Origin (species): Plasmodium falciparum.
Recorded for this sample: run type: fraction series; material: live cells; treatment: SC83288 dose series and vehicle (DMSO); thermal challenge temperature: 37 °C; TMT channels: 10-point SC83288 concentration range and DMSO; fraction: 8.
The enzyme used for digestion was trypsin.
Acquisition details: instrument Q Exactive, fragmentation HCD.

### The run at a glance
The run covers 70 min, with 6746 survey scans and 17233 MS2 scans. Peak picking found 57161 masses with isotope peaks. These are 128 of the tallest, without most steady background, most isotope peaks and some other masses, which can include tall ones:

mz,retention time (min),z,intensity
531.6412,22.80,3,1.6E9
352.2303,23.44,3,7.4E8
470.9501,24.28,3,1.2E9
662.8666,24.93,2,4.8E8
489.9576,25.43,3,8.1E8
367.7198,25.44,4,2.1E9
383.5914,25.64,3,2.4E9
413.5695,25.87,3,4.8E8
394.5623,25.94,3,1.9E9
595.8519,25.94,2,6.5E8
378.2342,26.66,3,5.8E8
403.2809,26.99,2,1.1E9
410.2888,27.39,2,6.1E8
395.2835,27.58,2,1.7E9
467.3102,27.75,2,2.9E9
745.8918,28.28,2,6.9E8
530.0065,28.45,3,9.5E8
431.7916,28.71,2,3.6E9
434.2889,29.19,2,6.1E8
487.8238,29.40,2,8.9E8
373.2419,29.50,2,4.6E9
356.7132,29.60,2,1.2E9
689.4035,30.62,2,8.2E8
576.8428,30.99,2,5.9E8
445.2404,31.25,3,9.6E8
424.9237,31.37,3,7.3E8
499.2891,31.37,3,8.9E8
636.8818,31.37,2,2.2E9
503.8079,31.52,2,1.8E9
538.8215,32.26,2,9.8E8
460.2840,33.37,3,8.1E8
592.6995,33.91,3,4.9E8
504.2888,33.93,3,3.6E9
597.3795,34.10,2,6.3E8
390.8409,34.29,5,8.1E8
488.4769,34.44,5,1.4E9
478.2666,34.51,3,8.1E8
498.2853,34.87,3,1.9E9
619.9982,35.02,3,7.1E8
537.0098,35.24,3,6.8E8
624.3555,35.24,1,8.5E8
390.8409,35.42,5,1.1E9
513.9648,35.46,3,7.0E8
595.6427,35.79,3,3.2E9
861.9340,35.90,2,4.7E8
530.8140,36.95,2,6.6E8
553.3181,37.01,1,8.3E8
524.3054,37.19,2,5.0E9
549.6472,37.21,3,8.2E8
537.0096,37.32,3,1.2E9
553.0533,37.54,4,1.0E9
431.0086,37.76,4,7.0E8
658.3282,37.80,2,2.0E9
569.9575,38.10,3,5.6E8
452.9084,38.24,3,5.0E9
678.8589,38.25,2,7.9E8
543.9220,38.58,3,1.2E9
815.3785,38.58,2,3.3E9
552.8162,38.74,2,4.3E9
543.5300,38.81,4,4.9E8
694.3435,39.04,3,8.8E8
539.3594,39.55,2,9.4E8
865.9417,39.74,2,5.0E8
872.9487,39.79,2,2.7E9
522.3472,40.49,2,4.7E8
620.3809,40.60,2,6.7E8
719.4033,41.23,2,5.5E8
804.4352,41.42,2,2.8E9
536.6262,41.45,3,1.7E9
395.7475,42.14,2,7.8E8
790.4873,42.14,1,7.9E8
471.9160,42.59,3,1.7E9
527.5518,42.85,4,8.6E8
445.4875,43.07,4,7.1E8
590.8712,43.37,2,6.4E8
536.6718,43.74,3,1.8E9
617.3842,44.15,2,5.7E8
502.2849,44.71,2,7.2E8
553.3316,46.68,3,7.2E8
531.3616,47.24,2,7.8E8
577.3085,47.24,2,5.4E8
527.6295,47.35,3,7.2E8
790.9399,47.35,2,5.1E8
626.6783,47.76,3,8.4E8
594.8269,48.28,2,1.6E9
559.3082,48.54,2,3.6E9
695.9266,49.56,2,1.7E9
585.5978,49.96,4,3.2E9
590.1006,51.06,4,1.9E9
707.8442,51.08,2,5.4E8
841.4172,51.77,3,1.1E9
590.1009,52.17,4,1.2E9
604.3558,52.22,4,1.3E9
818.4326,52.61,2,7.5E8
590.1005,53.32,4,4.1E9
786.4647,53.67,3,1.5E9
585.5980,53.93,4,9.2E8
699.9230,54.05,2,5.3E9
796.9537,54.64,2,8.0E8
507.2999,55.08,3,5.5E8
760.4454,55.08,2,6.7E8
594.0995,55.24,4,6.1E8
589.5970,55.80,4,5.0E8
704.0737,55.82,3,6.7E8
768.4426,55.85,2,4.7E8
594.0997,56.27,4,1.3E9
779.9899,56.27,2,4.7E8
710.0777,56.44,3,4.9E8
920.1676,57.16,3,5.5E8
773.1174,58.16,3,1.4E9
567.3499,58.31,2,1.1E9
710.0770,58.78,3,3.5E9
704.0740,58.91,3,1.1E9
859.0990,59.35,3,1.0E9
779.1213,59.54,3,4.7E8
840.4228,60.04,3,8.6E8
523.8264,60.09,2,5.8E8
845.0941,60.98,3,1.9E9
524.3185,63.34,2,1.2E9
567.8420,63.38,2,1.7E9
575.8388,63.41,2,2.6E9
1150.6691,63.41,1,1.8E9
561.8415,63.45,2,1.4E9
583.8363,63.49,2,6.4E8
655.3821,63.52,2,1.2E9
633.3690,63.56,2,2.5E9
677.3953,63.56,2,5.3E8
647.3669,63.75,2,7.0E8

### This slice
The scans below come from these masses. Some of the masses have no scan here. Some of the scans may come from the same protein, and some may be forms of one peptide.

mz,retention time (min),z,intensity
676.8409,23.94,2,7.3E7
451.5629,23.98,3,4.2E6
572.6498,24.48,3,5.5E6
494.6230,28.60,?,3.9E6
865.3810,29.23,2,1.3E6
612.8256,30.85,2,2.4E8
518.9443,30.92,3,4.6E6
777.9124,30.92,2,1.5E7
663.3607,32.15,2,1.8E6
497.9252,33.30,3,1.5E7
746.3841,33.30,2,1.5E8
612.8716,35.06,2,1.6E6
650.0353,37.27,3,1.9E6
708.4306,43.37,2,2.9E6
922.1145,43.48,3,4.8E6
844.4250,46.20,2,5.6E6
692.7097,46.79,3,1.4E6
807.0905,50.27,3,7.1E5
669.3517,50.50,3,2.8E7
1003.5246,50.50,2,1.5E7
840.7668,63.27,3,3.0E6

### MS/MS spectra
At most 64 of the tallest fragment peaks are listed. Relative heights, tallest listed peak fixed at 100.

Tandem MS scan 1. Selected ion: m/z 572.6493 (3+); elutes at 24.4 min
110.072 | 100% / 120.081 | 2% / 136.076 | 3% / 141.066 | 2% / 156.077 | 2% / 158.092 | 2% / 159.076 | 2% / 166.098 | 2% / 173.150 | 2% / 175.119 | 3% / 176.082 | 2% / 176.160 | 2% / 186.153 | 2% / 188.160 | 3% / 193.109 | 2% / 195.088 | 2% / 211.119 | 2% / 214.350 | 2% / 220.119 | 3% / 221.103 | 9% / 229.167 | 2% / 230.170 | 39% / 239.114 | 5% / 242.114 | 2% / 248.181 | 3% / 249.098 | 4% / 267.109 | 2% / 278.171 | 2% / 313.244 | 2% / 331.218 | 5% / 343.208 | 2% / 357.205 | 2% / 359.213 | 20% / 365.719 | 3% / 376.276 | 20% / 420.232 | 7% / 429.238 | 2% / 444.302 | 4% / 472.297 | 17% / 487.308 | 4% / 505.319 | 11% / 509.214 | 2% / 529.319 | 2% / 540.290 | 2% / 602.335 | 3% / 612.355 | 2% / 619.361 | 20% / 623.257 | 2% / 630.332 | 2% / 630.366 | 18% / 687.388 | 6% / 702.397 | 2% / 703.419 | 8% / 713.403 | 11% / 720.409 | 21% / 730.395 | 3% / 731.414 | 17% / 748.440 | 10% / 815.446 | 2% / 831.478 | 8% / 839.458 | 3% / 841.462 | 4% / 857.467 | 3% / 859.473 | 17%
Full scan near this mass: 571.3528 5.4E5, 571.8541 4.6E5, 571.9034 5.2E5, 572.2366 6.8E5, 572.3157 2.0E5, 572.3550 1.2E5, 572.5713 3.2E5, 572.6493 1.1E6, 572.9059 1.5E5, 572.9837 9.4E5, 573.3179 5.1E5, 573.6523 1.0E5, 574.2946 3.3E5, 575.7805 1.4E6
Fragment matches:
110.072	imm(H)
141.066	internal TG-H2O
159.076	internal TG
211.119	internal HT-CO
221.103	internal HT-H2O
230.170	whole tag
239.114	internal HT
331.218	a(1)
359.213	b(1)
376.276	y(1)
420.232	y(5)-H2O²⁺
429.238	y(5)²⁺
444.302	a(2)
472.297	b(2)
487.308	y(2)-H2O
505.319	y(2)
540.290	b(8)-H2O²⁺
602.335	y(3)-NH3
612.355	b(4)-H2O
619.361	y(3)
630.366	b(4)
702.397	y(4)-H2O
703.419	a(5)
713.403	b(5)-H2O
720.409	y(4)
731.414	b(5)
831.478	a(6)
839.458	y(5)-H2O
841.462	b(6)-H2O
857.467	y(5)
859.473	b(6)
Peptide: [TMT6plex]-ELTGTQHTNEK[TMT6plex]
How sure: 0.99

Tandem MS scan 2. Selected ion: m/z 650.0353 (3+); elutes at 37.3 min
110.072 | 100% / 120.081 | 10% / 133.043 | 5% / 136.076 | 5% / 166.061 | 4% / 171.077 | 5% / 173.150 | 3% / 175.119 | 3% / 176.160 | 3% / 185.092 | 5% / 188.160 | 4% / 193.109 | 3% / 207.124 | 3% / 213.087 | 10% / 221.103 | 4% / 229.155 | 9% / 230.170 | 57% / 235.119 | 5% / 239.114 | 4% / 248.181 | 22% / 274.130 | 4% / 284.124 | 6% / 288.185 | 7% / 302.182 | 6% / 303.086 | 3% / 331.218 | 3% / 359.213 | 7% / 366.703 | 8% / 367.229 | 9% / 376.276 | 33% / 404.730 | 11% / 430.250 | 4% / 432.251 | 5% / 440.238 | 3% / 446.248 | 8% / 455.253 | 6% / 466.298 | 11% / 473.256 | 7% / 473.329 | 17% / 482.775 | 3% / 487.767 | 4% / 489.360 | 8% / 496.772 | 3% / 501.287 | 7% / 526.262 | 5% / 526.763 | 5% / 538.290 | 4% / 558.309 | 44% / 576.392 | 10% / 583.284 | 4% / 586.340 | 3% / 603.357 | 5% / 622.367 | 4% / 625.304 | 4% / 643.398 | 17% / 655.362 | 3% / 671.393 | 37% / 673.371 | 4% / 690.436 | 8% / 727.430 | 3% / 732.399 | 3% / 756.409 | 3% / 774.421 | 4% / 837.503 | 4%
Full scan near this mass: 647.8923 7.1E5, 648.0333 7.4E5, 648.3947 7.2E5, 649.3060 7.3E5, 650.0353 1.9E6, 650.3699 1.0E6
Fragment matches:
110.072	imm(H)
120.081	imm(F)
221.103	internal HT-H2O
230.170	whole tag
239.114	internal HT
331.218	a(1)
359.213	b(1)
376.276	y(1)
404.730	b(6)²⁺
430.250	b(2)
446.248	b(7)-H2O²⁺
455.253	b(7)²⁺
489.360	y(2)
496.772	b(8)-H2O²⁺
501.287	b(3)
558.309	b(4)
576.392	y(3)
643.398	a(5)
671.393	b(5)
690.436	y(4)
837.503	y(5)
Peptide: [TMT6plex]-EAAGIHTTTFNSIK[TMT6plex]
How sure: 0.99

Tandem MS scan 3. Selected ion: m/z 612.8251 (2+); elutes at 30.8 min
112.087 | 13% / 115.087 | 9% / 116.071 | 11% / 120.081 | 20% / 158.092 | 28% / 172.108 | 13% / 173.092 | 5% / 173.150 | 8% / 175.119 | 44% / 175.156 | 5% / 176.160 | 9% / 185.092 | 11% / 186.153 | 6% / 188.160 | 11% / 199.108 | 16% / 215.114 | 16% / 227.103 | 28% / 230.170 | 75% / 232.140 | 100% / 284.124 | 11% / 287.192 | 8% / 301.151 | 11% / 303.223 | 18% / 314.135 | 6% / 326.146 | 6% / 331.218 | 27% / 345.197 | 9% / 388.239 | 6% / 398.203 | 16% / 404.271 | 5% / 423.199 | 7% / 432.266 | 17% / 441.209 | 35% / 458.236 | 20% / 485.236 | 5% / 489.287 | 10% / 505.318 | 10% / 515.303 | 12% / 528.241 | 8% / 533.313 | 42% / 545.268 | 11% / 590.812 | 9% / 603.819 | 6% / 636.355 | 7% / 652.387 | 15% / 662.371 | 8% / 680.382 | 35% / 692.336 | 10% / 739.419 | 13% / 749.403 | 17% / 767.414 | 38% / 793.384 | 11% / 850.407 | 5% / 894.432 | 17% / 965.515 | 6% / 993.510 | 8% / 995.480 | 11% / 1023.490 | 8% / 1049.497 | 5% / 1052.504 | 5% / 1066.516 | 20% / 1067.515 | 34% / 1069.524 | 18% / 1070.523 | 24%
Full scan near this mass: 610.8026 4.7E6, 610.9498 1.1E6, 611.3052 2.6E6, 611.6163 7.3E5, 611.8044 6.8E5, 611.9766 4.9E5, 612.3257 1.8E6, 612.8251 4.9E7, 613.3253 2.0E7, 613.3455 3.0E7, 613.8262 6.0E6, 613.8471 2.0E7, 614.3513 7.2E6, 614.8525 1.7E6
Fragment matches:
112.087	imm(R-NH3)
120.081	imm(F)
158.092	y(1)-NH3
175.119	y(1)
185.092	internal SP
199.108	internal PE-CO
215.114	y(2)-NH3
227.103	internal PE
230.170	whole tag
232.140	y(2)
284.124	internal PEG
303.223	a(1)
314.135	internal SPE
331.218	b(1)
404.271	a(2)
432.266	b(2)
441.209	y(4)-NH3
458.236	y(4)
505.318	a(3)
515.303	b(3)-H2O
528.241	y(5)-NH3
533.313	b(3)
545.268	y(5)
603.819	precursor-H2O²⁺
652.387	a(4)
662.371	b(4)-H2O
680.382	b(4)
692.336	y(6)
739.419	a(5)
749.403	b(5)-H2O
767.414	b(5)
793.384	y(7)
894.432	y(8)
965.515	a(7)
993.510	b(7)
Peptide: [TMT6plex]-TTTFSPEGR
How sure: 0.99

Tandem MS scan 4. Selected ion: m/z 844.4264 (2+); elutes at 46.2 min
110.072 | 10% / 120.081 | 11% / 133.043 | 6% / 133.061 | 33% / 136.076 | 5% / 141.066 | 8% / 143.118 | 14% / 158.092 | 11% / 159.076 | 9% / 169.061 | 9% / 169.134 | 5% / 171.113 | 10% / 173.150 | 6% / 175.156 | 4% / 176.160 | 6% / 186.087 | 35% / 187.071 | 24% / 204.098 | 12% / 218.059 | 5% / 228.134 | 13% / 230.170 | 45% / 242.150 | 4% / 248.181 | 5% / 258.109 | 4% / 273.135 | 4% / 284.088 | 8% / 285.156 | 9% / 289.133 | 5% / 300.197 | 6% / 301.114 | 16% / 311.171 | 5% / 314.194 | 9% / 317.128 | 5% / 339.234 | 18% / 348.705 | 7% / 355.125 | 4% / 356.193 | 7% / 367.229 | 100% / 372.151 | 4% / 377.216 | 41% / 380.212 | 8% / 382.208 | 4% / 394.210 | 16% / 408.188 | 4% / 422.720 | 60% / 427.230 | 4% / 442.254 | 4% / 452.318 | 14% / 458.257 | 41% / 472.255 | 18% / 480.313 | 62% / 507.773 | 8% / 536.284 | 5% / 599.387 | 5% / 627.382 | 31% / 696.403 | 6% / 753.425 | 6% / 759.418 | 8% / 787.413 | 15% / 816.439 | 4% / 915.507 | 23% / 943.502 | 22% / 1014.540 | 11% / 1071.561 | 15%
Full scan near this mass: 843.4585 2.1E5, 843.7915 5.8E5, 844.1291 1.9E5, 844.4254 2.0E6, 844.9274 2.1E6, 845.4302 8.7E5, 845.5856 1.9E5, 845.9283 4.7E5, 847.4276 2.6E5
Fragment matches:
110.072	imm(H)
120.081	imm(F)
133.043	imm(C(cam))
133.061	y(1)
143.118	internal VA-CO
171.113	internal VA
186.087	y(2)-H2O
187.071	y(2)-NH3
204.098	y(2)
218.059	internal C[Carbamidomethyl]G
228.134	internal LN
230.170	whole tag
242.150	internal AGL
258.109	internal ADA
285.156	internal GLN
301.114	y(3)-H2O
317.128	internal C[Carbamidomethyl]GV
339.234	a(1)
356.193	internal AGLN
367.229	b(1)
372.151	y(4)-H2O
452.318	a(2)
480.313	b(2)
507.773	b(7)²⁺
536.284	b(8)²⁺
599.387	a(3)
627.382	b(3)
759.418	a(4)
787.413	b(4)
915.507	a(6)
943.502	b(6)
1014.540	b(7)
1071.561	b(8)
Peptide: [TMT6plex]-HIFC[Carbamidomethyl]GVAGLNADAN
How sure: 0.99

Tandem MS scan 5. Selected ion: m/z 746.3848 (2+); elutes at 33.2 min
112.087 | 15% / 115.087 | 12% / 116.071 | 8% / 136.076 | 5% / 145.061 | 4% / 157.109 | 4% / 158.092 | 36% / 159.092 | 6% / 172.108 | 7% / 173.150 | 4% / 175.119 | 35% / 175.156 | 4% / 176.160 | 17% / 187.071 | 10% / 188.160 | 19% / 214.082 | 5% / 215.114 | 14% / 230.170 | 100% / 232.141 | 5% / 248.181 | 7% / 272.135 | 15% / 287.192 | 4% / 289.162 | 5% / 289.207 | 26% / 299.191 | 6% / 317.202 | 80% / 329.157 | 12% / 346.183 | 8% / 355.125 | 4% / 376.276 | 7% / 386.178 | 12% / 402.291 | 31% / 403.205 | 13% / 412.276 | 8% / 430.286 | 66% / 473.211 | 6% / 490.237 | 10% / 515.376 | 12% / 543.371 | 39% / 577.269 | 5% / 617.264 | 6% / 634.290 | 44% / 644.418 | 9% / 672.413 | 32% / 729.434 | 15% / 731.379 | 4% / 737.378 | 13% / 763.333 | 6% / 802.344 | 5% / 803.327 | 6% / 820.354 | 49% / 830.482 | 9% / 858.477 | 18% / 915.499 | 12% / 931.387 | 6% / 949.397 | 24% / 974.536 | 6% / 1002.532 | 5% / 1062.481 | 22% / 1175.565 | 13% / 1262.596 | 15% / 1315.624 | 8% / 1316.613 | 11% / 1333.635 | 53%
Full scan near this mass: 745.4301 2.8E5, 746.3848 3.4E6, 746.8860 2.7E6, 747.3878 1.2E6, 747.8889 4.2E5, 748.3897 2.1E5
Fragment matches:
112.087	imm(R-NH3)
145.061	internal GS
157.109	y(1)-H2O
158.092	y(1)-NH3
175.119	y(1)
187.071	internal EG
215.114	y(2)-NH3
230.170	whole tag
232.141	y(2)
272.135	y(3)-NH3
289.162	y(3)
289.207	a(1)
317.202	b(1)
329.157	y(4)-NH3
346.183	y(4)
386.178	y(5)-NH3
402.291	a(2)
403.205	y(5)
412.276	b(2)-H2O
430.286	b(2)
473.211	y(6)-NH3
490.237	y(6)
515.376	a(3)
543.371	b(3)
577.269	y(7)
617.264	y(8)-NH3
634.290	y(8)
644.418	a(4)
672.413	b(4)
729.434	b(5)
737.378	precursor-H2O²⁺
763.333	y(9)
802.344	y(10)-H2O
803.327	y(10)-NH3
820.354	y(10)
830.482	a(6)
858.477	b(6)
915.499	b(7)
931.387	y(11)-H2O
949.397	y(11)
974.536	a(8)
1002.532	b(8)
1062.481	y(12)
1175.565	y(13)
Peptide: [TMT6plex]-SLLEGEGSSGGGGR
How sure: 0.99

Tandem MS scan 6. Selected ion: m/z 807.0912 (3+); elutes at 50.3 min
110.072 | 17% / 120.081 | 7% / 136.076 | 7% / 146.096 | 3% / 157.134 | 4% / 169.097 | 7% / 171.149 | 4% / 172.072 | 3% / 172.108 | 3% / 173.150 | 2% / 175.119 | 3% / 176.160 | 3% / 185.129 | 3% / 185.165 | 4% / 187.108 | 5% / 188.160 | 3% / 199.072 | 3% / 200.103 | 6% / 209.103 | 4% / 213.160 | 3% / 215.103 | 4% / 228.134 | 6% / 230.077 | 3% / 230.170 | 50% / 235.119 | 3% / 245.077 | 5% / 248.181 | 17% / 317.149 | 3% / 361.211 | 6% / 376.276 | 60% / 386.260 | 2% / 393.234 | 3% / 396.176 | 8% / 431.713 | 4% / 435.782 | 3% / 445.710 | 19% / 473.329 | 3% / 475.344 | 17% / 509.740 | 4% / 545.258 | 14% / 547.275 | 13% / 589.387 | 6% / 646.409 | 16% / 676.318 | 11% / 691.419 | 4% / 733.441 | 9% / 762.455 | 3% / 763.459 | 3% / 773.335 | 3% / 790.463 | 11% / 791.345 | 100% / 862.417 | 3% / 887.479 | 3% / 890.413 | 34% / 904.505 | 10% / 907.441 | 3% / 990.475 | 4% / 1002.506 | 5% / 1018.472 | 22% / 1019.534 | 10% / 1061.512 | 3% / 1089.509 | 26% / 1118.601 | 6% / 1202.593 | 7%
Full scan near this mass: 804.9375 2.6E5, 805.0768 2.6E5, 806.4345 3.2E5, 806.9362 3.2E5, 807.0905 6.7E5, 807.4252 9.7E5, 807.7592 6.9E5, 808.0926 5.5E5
Fragment matches:
157.134	internal AL-CO
172.072	internal NG
172.108	internal QA-CO
185.129	internal AL
185.165	internal LV-CO
187.108	internal DV-CO
200.103	internal QA
213.160	internal LV
215.103	internal DV
228.134	internal VQ
230.077	internal DN
230.170	whole tag
245.077	internal ED
361.211	b(1)
376.276	y(1)
475.344	y(2)
547.275	b(3)
589.387	y(3)
646.409	y(4)
676.318	b(4)
733.441	y(5)
773.335	b(5)-H2O
790.463	y(6)
791.345	b(5)
862.417	a(6)
887.479	y(7)-NH3
890.413	b(6)
904.505	y(7)
990.475	a(7)
1002.506	y(8)-NH3
1018.472	b(7)
1019.534	y(8)
1061.512	a(8)
1089.509	b(8)
1118.601	y(9)
1202.593	b(9)
Peptide: [TMT6plex]-MGEEDVQALVVDNGSGNVK[TMT6plex]
How sure: 0.99

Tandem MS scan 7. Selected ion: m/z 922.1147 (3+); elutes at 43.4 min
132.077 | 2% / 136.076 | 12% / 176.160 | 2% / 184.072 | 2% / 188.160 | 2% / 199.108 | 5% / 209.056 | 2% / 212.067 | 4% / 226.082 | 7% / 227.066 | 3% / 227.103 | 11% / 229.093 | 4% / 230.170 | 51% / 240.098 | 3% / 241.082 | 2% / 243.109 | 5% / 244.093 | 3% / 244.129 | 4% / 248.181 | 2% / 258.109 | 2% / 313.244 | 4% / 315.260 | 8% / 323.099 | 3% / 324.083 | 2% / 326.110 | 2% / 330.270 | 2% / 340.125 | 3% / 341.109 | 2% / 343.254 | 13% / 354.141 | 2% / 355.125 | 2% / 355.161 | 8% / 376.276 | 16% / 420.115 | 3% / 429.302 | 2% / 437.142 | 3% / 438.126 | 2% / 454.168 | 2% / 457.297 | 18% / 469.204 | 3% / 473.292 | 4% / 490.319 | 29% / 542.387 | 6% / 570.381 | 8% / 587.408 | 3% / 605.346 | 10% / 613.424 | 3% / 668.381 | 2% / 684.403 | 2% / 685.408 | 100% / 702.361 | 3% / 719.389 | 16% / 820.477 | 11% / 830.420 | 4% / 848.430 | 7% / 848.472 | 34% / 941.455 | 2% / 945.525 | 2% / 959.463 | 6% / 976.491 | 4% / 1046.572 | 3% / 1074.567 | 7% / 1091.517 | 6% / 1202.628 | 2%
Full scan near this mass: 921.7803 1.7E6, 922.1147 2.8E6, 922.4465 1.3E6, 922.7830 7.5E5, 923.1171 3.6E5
Fragment matches:
136.076	imm(Y)
199.108	internal PE-CO
227.103	internal PE
229.093	internal NN
230.170	whole tag
240.098	internal EQ-H2O
243.109	internal QN
244.093	internal QD
258.109	internal EQ
315.260	a(1)
343.254	b(1)
355.161	internal PEQ
376.276	y(1)
429.302	a(2)
457.297	b(2)
469.204	internal PEQN
473.292	y(2)-NH3
490.319	y(2)
542.387	a(3)
570.381	b(3)
605.346	y(3)
668.381	b(4)-NH3
685.408	b(4)
702.361	y(4)-NH3
719.389	y(4)
820.477	a(5)
830.420	y(5)-H2O
848.430	y(5)
848.472	b(5)
945.525	b(6)
959.463	y(6)-NH3
976.491	y(6)
1046.572	a(7)
1074.567	b(7)
1091.517	y(7)
1202.628	b(8)
Peptide: [TMT6plex]-INLDYPEQNNNQDQENDNK[TMT6plex] as its M+1 isotope
How sure: 0.98

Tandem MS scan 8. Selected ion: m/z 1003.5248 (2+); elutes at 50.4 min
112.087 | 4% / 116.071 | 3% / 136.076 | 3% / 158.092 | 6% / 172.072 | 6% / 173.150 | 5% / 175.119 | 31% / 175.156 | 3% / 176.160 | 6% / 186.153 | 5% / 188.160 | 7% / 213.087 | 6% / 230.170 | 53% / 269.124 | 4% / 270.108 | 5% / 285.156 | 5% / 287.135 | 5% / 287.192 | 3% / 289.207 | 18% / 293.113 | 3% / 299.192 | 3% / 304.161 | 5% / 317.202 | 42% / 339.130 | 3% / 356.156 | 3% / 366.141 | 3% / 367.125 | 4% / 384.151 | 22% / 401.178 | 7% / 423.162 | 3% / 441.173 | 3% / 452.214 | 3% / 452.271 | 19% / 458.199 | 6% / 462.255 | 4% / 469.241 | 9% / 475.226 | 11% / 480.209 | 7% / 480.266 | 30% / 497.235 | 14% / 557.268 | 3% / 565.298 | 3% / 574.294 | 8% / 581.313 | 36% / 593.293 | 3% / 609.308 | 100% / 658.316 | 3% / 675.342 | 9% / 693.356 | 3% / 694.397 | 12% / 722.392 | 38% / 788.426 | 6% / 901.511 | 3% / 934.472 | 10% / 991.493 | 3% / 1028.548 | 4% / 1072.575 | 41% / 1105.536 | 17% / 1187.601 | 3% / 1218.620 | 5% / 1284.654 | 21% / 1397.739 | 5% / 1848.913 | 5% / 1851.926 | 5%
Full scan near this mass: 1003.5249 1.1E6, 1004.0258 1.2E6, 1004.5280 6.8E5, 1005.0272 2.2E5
Fragment matches:
112.087	imm(R-NH3)
136.076	imm(Y)
158.092	y(1)-NH3
172.072	internal GN
175.119	y(1)
213.087	internal PD
230.170	whole tag
270.108	internal PDG
285.156	internal GNI
287.135	y(2)-NH3
289.207	a(1)
293.113	internal YE
304.161	y(2)
317.202	b(1)
384.151	internal PDGN
401.178	y(3)-NH3
452.271	a(2)
458.199	y(4)-NH3
462.255	b(2)-H2O
475.226	y(4)
480.266	b(2)
497.235	internal PDGNI
557.268	y(5)-NH3
574.294	y(5)
581.313	a(3)
609.308	b(3)
658.316	y(6)-NH3
675.342	y(6)
694.397	a(4)
722.392	b(4)
788.426	y(7)
901.511	y(8)
934.472	b(6)
991.493	b(7)
1072.575	y(10)
1105.536	b(8)
1187.601	y(11)
1218.620	b(9)
1284.654	y(12)
1397.739	y(13)
Peptide: [TMT6plex]-SYELPDGNIITVGNER
How sure: 0.99

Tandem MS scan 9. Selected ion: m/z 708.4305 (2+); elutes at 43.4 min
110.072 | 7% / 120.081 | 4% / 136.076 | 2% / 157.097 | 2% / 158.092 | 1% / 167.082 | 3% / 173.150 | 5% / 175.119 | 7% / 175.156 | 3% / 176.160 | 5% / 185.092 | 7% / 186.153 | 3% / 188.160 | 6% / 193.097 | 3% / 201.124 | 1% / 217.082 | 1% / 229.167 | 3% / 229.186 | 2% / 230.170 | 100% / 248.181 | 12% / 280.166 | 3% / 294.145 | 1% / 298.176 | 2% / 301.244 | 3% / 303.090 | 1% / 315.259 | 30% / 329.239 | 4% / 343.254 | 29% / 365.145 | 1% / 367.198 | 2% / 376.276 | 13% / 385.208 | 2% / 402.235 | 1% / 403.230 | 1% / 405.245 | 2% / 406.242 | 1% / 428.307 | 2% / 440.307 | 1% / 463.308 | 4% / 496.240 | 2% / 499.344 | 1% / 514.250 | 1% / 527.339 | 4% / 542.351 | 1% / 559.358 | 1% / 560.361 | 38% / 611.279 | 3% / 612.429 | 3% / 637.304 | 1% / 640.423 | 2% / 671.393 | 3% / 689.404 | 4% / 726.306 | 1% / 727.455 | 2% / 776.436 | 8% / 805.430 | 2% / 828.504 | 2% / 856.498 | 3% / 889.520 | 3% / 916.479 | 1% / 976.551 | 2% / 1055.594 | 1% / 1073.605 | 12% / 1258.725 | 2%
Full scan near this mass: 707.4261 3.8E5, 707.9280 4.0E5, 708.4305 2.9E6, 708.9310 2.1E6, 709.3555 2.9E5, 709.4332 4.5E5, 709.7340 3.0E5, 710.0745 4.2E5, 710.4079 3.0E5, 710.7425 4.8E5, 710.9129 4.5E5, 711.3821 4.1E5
Fragment matches:
157.097	internal PS-CO
167.082	internal PS-H2O
185.092	internal PS
201.124	internal SI
217.082	internal SE
230.170	whole tag
280.166	internal PSI-H2O
298.176	internal PSI
315.259	a(1)
343.254	b(1)
376.276	y(1)
385.208	internal PSIS
440.307	b(2)
463.308	y(2)
499.344	a(3)
514.250	internal PSISE
527.339	b(3)
542.351	y(3)-H2O
560.361	y(3)
612.429	a(4)
640.423	b(4)
671.393	y(4)-H2O
689.404	y(4)
727.455	b(5)
776.436	y(5)
828.504	a(6)
856.498	b(6)
889.520	y(6)
976.551	y(7)
1055.594	y(8)-H2O
1073.605	y(8)
Peptide: [TMT6plex]-LPSISEPSK[TMT6plex]
How sure: 0.99

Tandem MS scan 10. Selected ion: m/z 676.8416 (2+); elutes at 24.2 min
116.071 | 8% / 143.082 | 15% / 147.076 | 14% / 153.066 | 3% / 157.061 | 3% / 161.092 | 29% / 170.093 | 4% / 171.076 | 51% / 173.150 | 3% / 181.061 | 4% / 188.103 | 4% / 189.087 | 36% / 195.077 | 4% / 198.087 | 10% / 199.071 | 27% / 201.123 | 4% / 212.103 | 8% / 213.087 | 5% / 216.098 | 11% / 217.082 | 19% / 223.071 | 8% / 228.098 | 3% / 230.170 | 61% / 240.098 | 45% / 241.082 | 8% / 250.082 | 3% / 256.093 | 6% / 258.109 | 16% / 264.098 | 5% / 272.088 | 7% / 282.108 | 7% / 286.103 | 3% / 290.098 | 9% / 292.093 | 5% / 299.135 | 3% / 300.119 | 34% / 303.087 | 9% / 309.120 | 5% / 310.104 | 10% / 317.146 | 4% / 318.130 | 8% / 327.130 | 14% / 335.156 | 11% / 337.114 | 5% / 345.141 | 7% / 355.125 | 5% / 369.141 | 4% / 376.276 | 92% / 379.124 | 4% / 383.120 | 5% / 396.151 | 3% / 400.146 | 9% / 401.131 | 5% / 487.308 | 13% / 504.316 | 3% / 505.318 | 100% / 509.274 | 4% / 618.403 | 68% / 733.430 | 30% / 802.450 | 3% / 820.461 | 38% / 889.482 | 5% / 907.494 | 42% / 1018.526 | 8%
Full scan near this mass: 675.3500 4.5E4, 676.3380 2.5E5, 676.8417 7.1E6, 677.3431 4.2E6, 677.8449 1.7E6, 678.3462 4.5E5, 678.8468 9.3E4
Fragment matches:
161.092	a(2)
171.076	b(2)-H2O
188.103	internal QS-CO
189.087	b(2)
198.087	internal QS-H2O
199.071	internal SE-H2O
216.098	internal QS
217.082	internal SE
230.170	whole tag
240.098	internal EQ-H2O
258.109	internal EQ
272.088	internal SSD-H2O
290.098	internal SSD
300.119	b(3)-H2O
318.130	b(3)
327.130	internal SEQ-H2O
345.141	internal SEQ
376.276	y(1)
487.308	y(2)-H2O
505.318	y(2)
509.274	y(7)-H2O²⁺
618.403	y(3)
733.430	y(4)
802.450	y(5)-H2O
820.461	y(5)
889.482	y(6)-H2O
907.494	y(6)
1018.526	y(7)-NH3
Peptide: TSEQSSDIEK[TMT6plex]
How sure: 0.99

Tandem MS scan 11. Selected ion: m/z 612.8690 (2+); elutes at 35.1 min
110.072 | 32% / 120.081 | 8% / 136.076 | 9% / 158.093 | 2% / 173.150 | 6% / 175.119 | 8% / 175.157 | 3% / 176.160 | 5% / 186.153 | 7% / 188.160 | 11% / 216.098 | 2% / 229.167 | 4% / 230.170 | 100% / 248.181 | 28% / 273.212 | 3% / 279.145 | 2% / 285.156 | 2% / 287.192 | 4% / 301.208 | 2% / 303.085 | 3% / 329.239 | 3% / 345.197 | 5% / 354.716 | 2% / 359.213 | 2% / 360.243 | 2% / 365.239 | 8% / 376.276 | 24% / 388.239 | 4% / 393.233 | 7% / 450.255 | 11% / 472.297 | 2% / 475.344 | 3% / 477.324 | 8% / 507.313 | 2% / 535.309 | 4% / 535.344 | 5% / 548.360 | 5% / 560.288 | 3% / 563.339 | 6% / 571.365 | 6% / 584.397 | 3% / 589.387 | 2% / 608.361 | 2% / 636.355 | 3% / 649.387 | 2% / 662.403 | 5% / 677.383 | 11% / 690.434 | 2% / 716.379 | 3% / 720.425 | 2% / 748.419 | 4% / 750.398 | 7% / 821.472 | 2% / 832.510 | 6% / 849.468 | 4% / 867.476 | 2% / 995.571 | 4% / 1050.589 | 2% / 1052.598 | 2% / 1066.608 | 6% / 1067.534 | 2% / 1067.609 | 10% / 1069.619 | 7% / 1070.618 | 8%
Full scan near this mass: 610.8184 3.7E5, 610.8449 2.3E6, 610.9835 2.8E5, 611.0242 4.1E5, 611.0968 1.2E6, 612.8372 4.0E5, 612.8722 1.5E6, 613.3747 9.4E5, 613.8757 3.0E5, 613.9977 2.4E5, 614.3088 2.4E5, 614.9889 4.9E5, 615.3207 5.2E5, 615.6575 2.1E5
Fragment matches:
136.076	imm(Y)
230.170	whole tag
285.156	internal GLN
365.239	a(1)
376.276	y(1)
393.233	b(1)
450.255	b(2)
477.324	y(2)
535.344	a(3)
548.360	y(3)
563.339	b(3)
649.387	a(4)
662.403	y(4)
677.383	b(4)
720.425	a(5)
748.419	b(5)
821.472	a(6)
832.510	y(6)
849.468	b(6)
Peptide: [TMT6plex]-YGLNATK[TMT6plex]
How sure: 0.85
Other candidates: something unlisted (0.15)

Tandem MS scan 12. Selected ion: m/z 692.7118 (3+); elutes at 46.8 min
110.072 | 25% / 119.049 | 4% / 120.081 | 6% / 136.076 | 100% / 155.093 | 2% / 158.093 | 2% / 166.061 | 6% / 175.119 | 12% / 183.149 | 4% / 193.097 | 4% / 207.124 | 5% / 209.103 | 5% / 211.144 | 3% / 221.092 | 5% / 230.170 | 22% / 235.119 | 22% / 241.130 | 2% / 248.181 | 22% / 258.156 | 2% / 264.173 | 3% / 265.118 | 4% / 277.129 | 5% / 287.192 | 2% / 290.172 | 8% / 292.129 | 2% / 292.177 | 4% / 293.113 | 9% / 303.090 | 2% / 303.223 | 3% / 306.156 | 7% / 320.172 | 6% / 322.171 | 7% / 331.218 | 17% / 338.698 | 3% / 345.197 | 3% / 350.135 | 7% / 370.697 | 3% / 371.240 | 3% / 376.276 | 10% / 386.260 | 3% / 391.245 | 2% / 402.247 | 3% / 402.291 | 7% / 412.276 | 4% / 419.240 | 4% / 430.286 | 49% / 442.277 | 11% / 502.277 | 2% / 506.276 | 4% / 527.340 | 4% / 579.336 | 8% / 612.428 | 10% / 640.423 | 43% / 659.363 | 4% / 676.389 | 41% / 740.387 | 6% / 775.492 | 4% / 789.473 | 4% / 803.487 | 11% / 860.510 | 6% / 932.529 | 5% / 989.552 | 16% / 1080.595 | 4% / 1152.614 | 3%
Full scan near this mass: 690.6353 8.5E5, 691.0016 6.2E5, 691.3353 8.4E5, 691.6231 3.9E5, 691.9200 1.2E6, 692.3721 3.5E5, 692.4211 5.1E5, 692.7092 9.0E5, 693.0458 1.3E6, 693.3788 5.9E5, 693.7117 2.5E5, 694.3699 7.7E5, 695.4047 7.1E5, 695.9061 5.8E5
Fragment matches:
110.072	imm(H)
136.076	imm(Y)
158.093	y(1)-NH3
175.119	y(1)
183.149	internal PI-CO
193.097	internal GY-CO
207.124	internal PH-CO
209.103	internal HA
211.144	internal PI
221.092	internal GY
230.170	whole tag
235.119	internal PH
258.156	y(2)-CH4SO
265.118	internal YE-CO
290.172	y(5)-CH4SO²⁺
292.129	internal GYA
293.113	internal YE
303.223	a(1)
306.156	internal PHA
322.171	y(5)²⁺
331.218	b(1)
338.698	y(6)-CH4SO²⁺
350.135	internal YEG
370.697	y(6)²⁺
371.240	y(3)-CH4SO
402.291	a(2)
412.276	b(2)-H2O
419.240	internal ALPH
430.286	b(2)
442.277	y(4)-CH4SO
506.276	y(4)
527.340	b(3)
579.336	y(5)-CH4SO
612.428	a(4)
640.423	b(4)
676.389	y(6)-CH4SO
740.387	y(6)
775.492	a(5)
789.473	y(7)-CH4SO
803.487	b(5)
860.510	y(8)-CH4SO
932.529	b(6)
989.552	b(7)
1080.595	y(10)-CH4SO
1152.614	b(8)
Peptide: [TMT6plex]-TVPIYEGYALPHAIM[Oxidation]R
How sure: 0.98

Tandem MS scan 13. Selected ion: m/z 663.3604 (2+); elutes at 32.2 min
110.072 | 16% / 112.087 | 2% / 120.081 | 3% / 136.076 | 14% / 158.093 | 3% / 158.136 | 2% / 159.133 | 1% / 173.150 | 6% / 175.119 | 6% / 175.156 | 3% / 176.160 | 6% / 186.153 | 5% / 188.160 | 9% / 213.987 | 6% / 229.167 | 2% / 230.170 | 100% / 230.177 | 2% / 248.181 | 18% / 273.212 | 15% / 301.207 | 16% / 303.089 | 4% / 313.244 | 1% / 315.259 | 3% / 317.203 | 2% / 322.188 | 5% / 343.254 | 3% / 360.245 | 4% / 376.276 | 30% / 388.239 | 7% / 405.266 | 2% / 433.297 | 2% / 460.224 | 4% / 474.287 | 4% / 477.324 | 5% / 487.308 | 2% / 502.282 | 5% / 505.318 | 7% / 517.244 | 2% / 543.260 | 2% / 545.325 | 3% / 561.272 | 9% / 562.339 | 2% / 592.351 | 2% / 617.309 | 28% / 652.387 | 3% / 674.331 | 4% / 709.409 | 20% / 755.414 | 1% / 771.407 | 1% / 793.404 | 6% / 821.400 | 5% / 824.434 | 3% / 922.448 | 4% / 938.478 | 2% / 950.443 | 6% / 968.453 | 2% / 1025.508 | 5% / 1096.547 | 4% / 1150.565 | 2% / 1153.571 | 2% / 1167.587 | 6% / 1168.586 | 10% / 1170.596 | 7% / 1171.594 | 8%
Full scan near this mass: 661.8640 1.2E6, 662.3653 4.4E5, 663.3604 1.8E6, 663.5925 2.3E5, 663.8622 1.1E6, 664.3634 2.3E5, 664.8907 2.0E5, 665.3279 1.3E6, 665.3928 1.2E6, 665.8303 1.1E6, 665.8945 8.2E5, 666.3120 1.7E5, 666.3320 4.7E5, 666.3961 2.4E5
Fragment matches:
120.081	imm(F)
230.170	whole tag
273.212	a(1)
301.207	b(1)
360.245	a(2)
376.276	y(1)
388.239	b(2)
474.287	a(3)
487.308	y(2)-H2O
502.282	b(3)
505.318	y(2)
617.309	b(4)
652.387	y(3)
674.331	b(5)
709.409	y(4)
793.404	a(6)
821.400	b(6)
824.434	y(5)
922.448	a(7)
938.478	y(6)
950.443	b(7)
1025.508	y(7)
Peptide: [TMT6plex]-ASNDGFEK[TMT6plex]
How sure: 0.99

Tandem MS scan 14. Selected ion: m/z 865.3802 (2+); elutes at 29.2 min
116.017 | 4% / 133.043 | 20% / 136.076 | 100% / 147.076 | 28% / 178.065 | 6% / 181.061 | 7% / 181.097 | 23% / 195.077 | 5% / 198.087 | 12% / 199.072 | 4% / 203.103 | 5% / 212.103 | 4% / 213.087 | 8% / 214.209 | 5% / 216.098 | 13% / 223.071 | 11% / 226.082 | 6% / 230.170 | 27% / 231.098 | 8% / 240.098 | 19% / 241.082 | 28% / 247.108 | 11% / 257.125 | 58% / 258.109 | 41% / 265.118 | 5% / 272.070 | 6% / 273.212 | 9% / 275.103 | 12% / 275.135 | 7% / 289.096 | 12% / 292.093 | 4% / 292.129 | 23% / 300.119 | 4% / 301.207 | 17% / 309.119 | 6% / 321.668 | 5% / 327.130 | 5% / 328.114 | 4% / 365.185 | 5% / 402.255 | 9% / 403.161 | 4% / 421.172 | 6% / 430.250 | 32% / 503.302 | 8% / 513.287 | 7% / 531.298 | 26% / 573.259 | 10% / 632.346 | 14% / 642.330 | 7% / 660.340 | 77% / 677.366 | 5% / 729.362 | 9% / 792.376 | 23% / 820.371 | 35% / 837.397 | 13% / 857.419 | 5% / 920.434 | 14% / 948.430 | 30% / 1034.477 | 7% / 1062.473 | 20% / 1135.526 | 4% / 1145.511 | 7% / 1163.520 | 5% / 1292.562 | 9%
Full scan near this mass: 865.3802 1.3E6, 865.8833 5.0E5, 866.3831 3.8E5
Fragment matches:
133.043	imm(C(cam))
136.076	imm(Y)
147.076	y(1)
198.087	internal NT-H2O
203.103	internal ET-CO
213.087	internal ET-H2O
216.098	internal NT
230.170	whole tag
231.098	internal ET
257.125	y(2)-H2O
258.109	y(2)-NH3
273.212	a(1)
275.135	y(2)
289.096	internal C[Carbamidomethyl]Q
292.129	internal YQ
301.207	b(1)
402.255	a(2)
421.172	y(3)-NH3
430.250	b(2)
503.302	a(3)
513.287	b(3)-H2O
531.298	b(3)
632.346	a(4)
642.330	b(4)-H2O
660.340	b(4)
792.376	a(5)
820.371	b(5)
920.434	a(6)
948.430	b(6)
1034.477	a(7)
1062.473	b(7)
1135.526	a(8)
1145.511	b(8)-H2O
1163.520	b(8)
1292.562	b(9)
Peptide: [TMT6plex]-AETEC[Carbamidomethyl]QNTEYQQ
How sure: 0.99

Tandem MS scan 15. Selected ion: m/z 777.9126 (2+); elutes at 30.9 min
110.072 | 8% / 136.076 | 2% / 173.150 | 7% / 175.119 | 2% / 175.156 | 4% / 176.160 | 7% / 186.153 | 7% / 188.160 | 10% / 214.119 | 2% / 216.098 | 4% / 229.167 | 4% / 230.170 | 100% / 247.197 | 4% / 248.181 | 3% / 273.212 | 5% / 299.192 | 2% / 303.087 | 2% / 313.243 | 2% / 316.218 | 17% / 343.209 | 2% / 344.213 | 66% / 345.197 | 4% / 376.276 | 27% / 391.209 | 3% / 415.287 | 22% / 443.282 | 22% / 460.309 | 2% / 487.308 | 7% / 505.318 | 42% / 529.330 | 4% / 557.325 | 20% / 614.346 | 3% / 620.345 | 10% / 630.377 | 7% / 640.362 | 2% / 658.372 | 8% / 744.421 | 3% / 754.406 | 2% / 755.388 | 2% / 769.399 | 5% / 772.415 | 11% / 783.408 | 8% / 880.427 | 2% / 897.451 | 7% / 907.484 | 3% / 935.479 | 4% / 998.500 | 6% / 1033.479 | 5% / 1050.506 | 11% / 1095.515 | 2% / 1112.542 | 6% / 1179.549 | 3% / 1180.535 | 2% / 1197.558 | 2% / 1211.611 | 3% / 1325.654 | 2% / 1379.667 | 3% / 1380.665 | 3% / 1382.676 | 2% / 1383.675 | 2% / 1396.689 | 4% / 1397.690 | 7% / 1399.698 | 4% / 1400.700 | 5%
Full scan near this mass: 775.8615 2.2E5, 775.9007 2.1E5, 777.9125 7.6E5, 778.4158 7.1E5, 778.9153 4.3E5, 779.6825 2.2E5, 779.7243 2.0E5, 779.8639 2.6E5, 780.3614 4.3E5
Fragment matches:
136.076	imm(Y)
214.119	internal VN
216.098	internal NT
230.170	whole tag
316.218	a(1)
344.213	b(1)
376.276	y(1)
415.287	a(2)
443.282	b(2)
487.308	y(2)-H2O
505.318	y(2)
529.330	a(3)
557.325	b(3)
620.345	y(3)
630.377	a(4)
640.362	b(4)-H2O
658.372	b(4)
744.421	a(5)
754.406	b(5)-H2O
755.388	b(5)-NH3
769.399	precursor-NH3²⁺
772.415	b(5)
783.408	y(4)
880.427	y(5)-NH3
897.451	y(5)
907.484	a(6)
935.479	b(6)
998.500	y(6)
1033.479	b(7)-NH3
1050.506	b(7)
1095.515	y(7)-NH3
1112.542	y(7)
1179.549	b(8)
1211.611	y(8)
Peptide: [TMT6plex]-NVNTNYDEK[TMT6plex]
How sure: 0.99

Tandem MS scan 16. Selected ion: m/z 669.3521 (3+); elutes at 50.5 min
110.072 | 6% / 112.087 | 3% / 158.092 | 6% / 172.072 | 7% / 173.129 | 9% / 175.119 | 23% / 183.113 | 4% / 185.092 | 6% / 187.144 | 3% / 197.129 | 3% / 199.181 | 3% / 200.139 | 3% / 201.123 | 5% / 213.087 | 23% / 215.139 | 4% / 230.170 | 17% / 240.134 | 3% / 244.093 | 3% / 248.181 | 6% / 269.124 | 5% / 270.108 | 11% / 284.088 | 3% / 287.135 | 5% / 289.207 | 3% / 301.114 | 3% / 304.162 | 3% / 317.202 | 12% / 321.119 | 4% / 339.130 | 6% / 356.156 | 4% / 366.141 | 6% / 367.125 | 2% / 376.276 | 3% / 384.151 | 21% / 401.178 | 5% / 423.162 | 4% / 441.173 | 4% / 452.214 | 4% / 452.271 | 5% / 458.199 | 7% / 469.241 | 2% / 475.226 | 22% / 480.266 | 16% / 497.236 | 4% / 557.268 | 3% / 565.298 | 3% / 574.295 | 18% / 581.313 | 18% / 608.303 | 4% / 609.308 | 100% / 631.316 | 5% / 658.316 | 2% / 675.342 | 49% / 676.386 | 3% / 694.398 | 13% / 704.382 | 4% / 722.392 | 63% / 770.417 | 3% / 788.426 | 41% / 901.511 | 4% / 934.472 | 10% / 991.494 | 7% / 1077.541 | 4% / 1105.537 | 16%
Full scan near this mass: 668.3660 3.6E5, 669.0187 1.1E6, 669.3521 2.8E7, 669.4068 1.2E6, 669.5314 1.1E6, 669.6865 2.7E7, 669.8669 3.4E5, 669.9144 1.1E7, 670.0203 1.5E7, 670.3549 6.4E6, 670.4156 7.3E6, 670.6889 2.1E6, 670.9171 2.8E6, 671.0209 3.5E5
Same neutral mass as scan 8, at another charge and at about the same time. The peaks in common include scan 8's b(8), y(1), y(2), y(4), y(5), y(6), y(7) and y(8).
Fragment matches:
112.087	imm(R-NH3)
158.092	y(1)-NH3
172.072	internal GN
173.129	internal TV-CO
175.119	y(1)
183.113	internal TV-H2O
185.092	internal PD-CO
187.144	internal IT-CO
197.129	internal IT-H2O
201.123	internal TV
213.087	internal PD
215.139	internal IT
230.170	whole tag
244.093	internal NE
270.108	internal PDG
287.135	y(2)-NH3
289.207	a(1)
301.114	internal GNE
304.162	y(2)
317.202	b(1)
384.151	internal PDGN
401.178	y(3)-NH3
452.271	a(2)
458.199	y(4)-NH3
475.226	y(4)
480.266	b(2)
497.236	internal PDGNI
557.268	y(5)-NH3
574.295	y(5)
581.313	a(3)
609.308	b(3)
658.316	y(6)-NH3
675.342	y(6)
694.398	a(4)
704.382	b(4)-H2O
722.392	b(4)
770.417	y(7)-H2O
788.426	y(7)
901.511	y(8)
934.472	b(6)
991.494	b(7)
1077.541	a(8)
1105.537	b(8)
Peptide: [TMT6plex]-SYELPDGNIITVGNER
How sure: 0.99

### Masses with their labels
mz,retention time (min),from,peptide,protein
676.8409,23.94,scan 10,TSEQSSDIEK[TMT6plex],ACT1
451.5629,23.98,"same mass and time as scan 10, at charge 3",TSEQSSDIEK[TMT6plex],ACT1
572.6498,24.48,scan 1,[TMT6plex]-ELTGTQHTNEK[TMT6plex],Uncharacterized protein (C0H4N2)
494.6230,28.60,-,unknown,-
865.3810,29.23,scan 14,[TMT6plex]-AETEC[Carbamidomethyl]QNTEYQQ,"KRT10 of Homo sapiens (or a close relative), a contaminant"
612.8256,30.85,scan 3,[TMT6plex]-TTTFSPEGR,Proteasome subunit alpha type (Q8IDG3)
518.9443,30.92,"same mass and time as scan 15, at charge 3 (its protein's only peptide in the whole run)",[TMT6plex]-NVNTNYDEK[TMT6plex],"RNA-binding protein, putative (Q8I2N3) (rests on one peptide)"
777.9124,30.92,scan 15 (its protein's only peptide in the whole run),[TMT6plex]-NVNTNYDEK[TMT6plex],"RNA-binding protein, putative (Q8I2N3) (rests on one peptide)"
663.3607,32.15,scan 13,[TMT6plex]-ASNDGFEK[TMT6plex],"DnaJ protein, putative (Q8IAQ5)"
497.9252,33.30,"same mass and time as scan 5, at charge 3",[TMT6plex]-SLLEGEGSSGGGGR,"KRT10 of Homo sapiens (or a close relative), a contaminant"
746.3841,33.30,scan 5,[TMT6plex]-SLLEGEGSSGGGGR,"KRT10 of Homo sapiens (or a close relative), a contaminant"
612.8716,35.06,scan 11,[TMT6plex]-YGLNATK[TMT6plex],"DnaJ protein, putative (Q8IAQ5)"
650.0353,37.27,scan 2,[TMT6plex]-EAAGIHTTTFNSIK[TMT6plex],ACT1
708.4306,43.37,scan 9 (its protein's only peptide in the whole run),[TMT6plex]-LPSISEPSK[TMT6plex],"Ribonuclease H2 subunit B, putative (Q8ILB3) (rests on one peptide)"
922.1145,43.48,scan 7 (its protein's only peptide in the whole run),[TMT6plex]-INLDYPEQNNNQDQENDNK[TMT6plex] as its M+1 isotope,"RNA-binding protein, putative (Q8I2N3) (rests on one peptide)"
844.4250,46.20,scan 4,[TMT6plex]-HIFC[Carbamidomethyl]GVAGLNADAN,Proteasome subunit alpha type (Q8IDG3)
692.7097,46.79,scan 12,[TMT6plex]-TVPIYEGYALPHAIM[Oxidation]R,ACT1
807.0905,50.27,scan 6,[TMT6plex]-MGEEDVQALVVDNGSGNVK[TMT6plex],ACT1
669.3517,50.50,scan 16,[TMT6plex]-SYELPDGNIITVGNER,ACT1
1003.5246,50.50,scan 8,[TMT6plex]-SYELPDGNIITVGNER,ACT1
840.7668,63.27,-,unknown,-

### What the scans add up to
- Scans 2, 6, 8, 10, 12 and 16: 5 peptides of Actin-1 (ACT1, Q8I4X0). These scans cover residues 1-19, 163-178, 230-255 and 271-284 of its 376 residues.
- Scans 3 and 4: 2 peptides of Proteasome subunit alpha type (PF3D7_1353800, Q8IDG3). These scans cover residues 9-17 and 71-84 of its 246 residues.
- Scans 5 and 14: 2 peptides of Keratin, type I cytoskeletal 10 (KRT10, P13645, Homo sapiens), a common contaminant. These scans cover residues 423-434 and 451-464 of its 584 residues.
- Scans 7 and 15: 2 peptides of RNA-binding protein, putative (PF3D7_0927600, Q8I2N3). These scans cover residues 99-107 and 202-220 of its 595 residues.
- Scans 11 and 13: 2 peptides of DnaJ protein, putative (PF3D7_0806500, Q8IAQ5). These scans cover residues 70-77 and 311-317 of its 675 residues.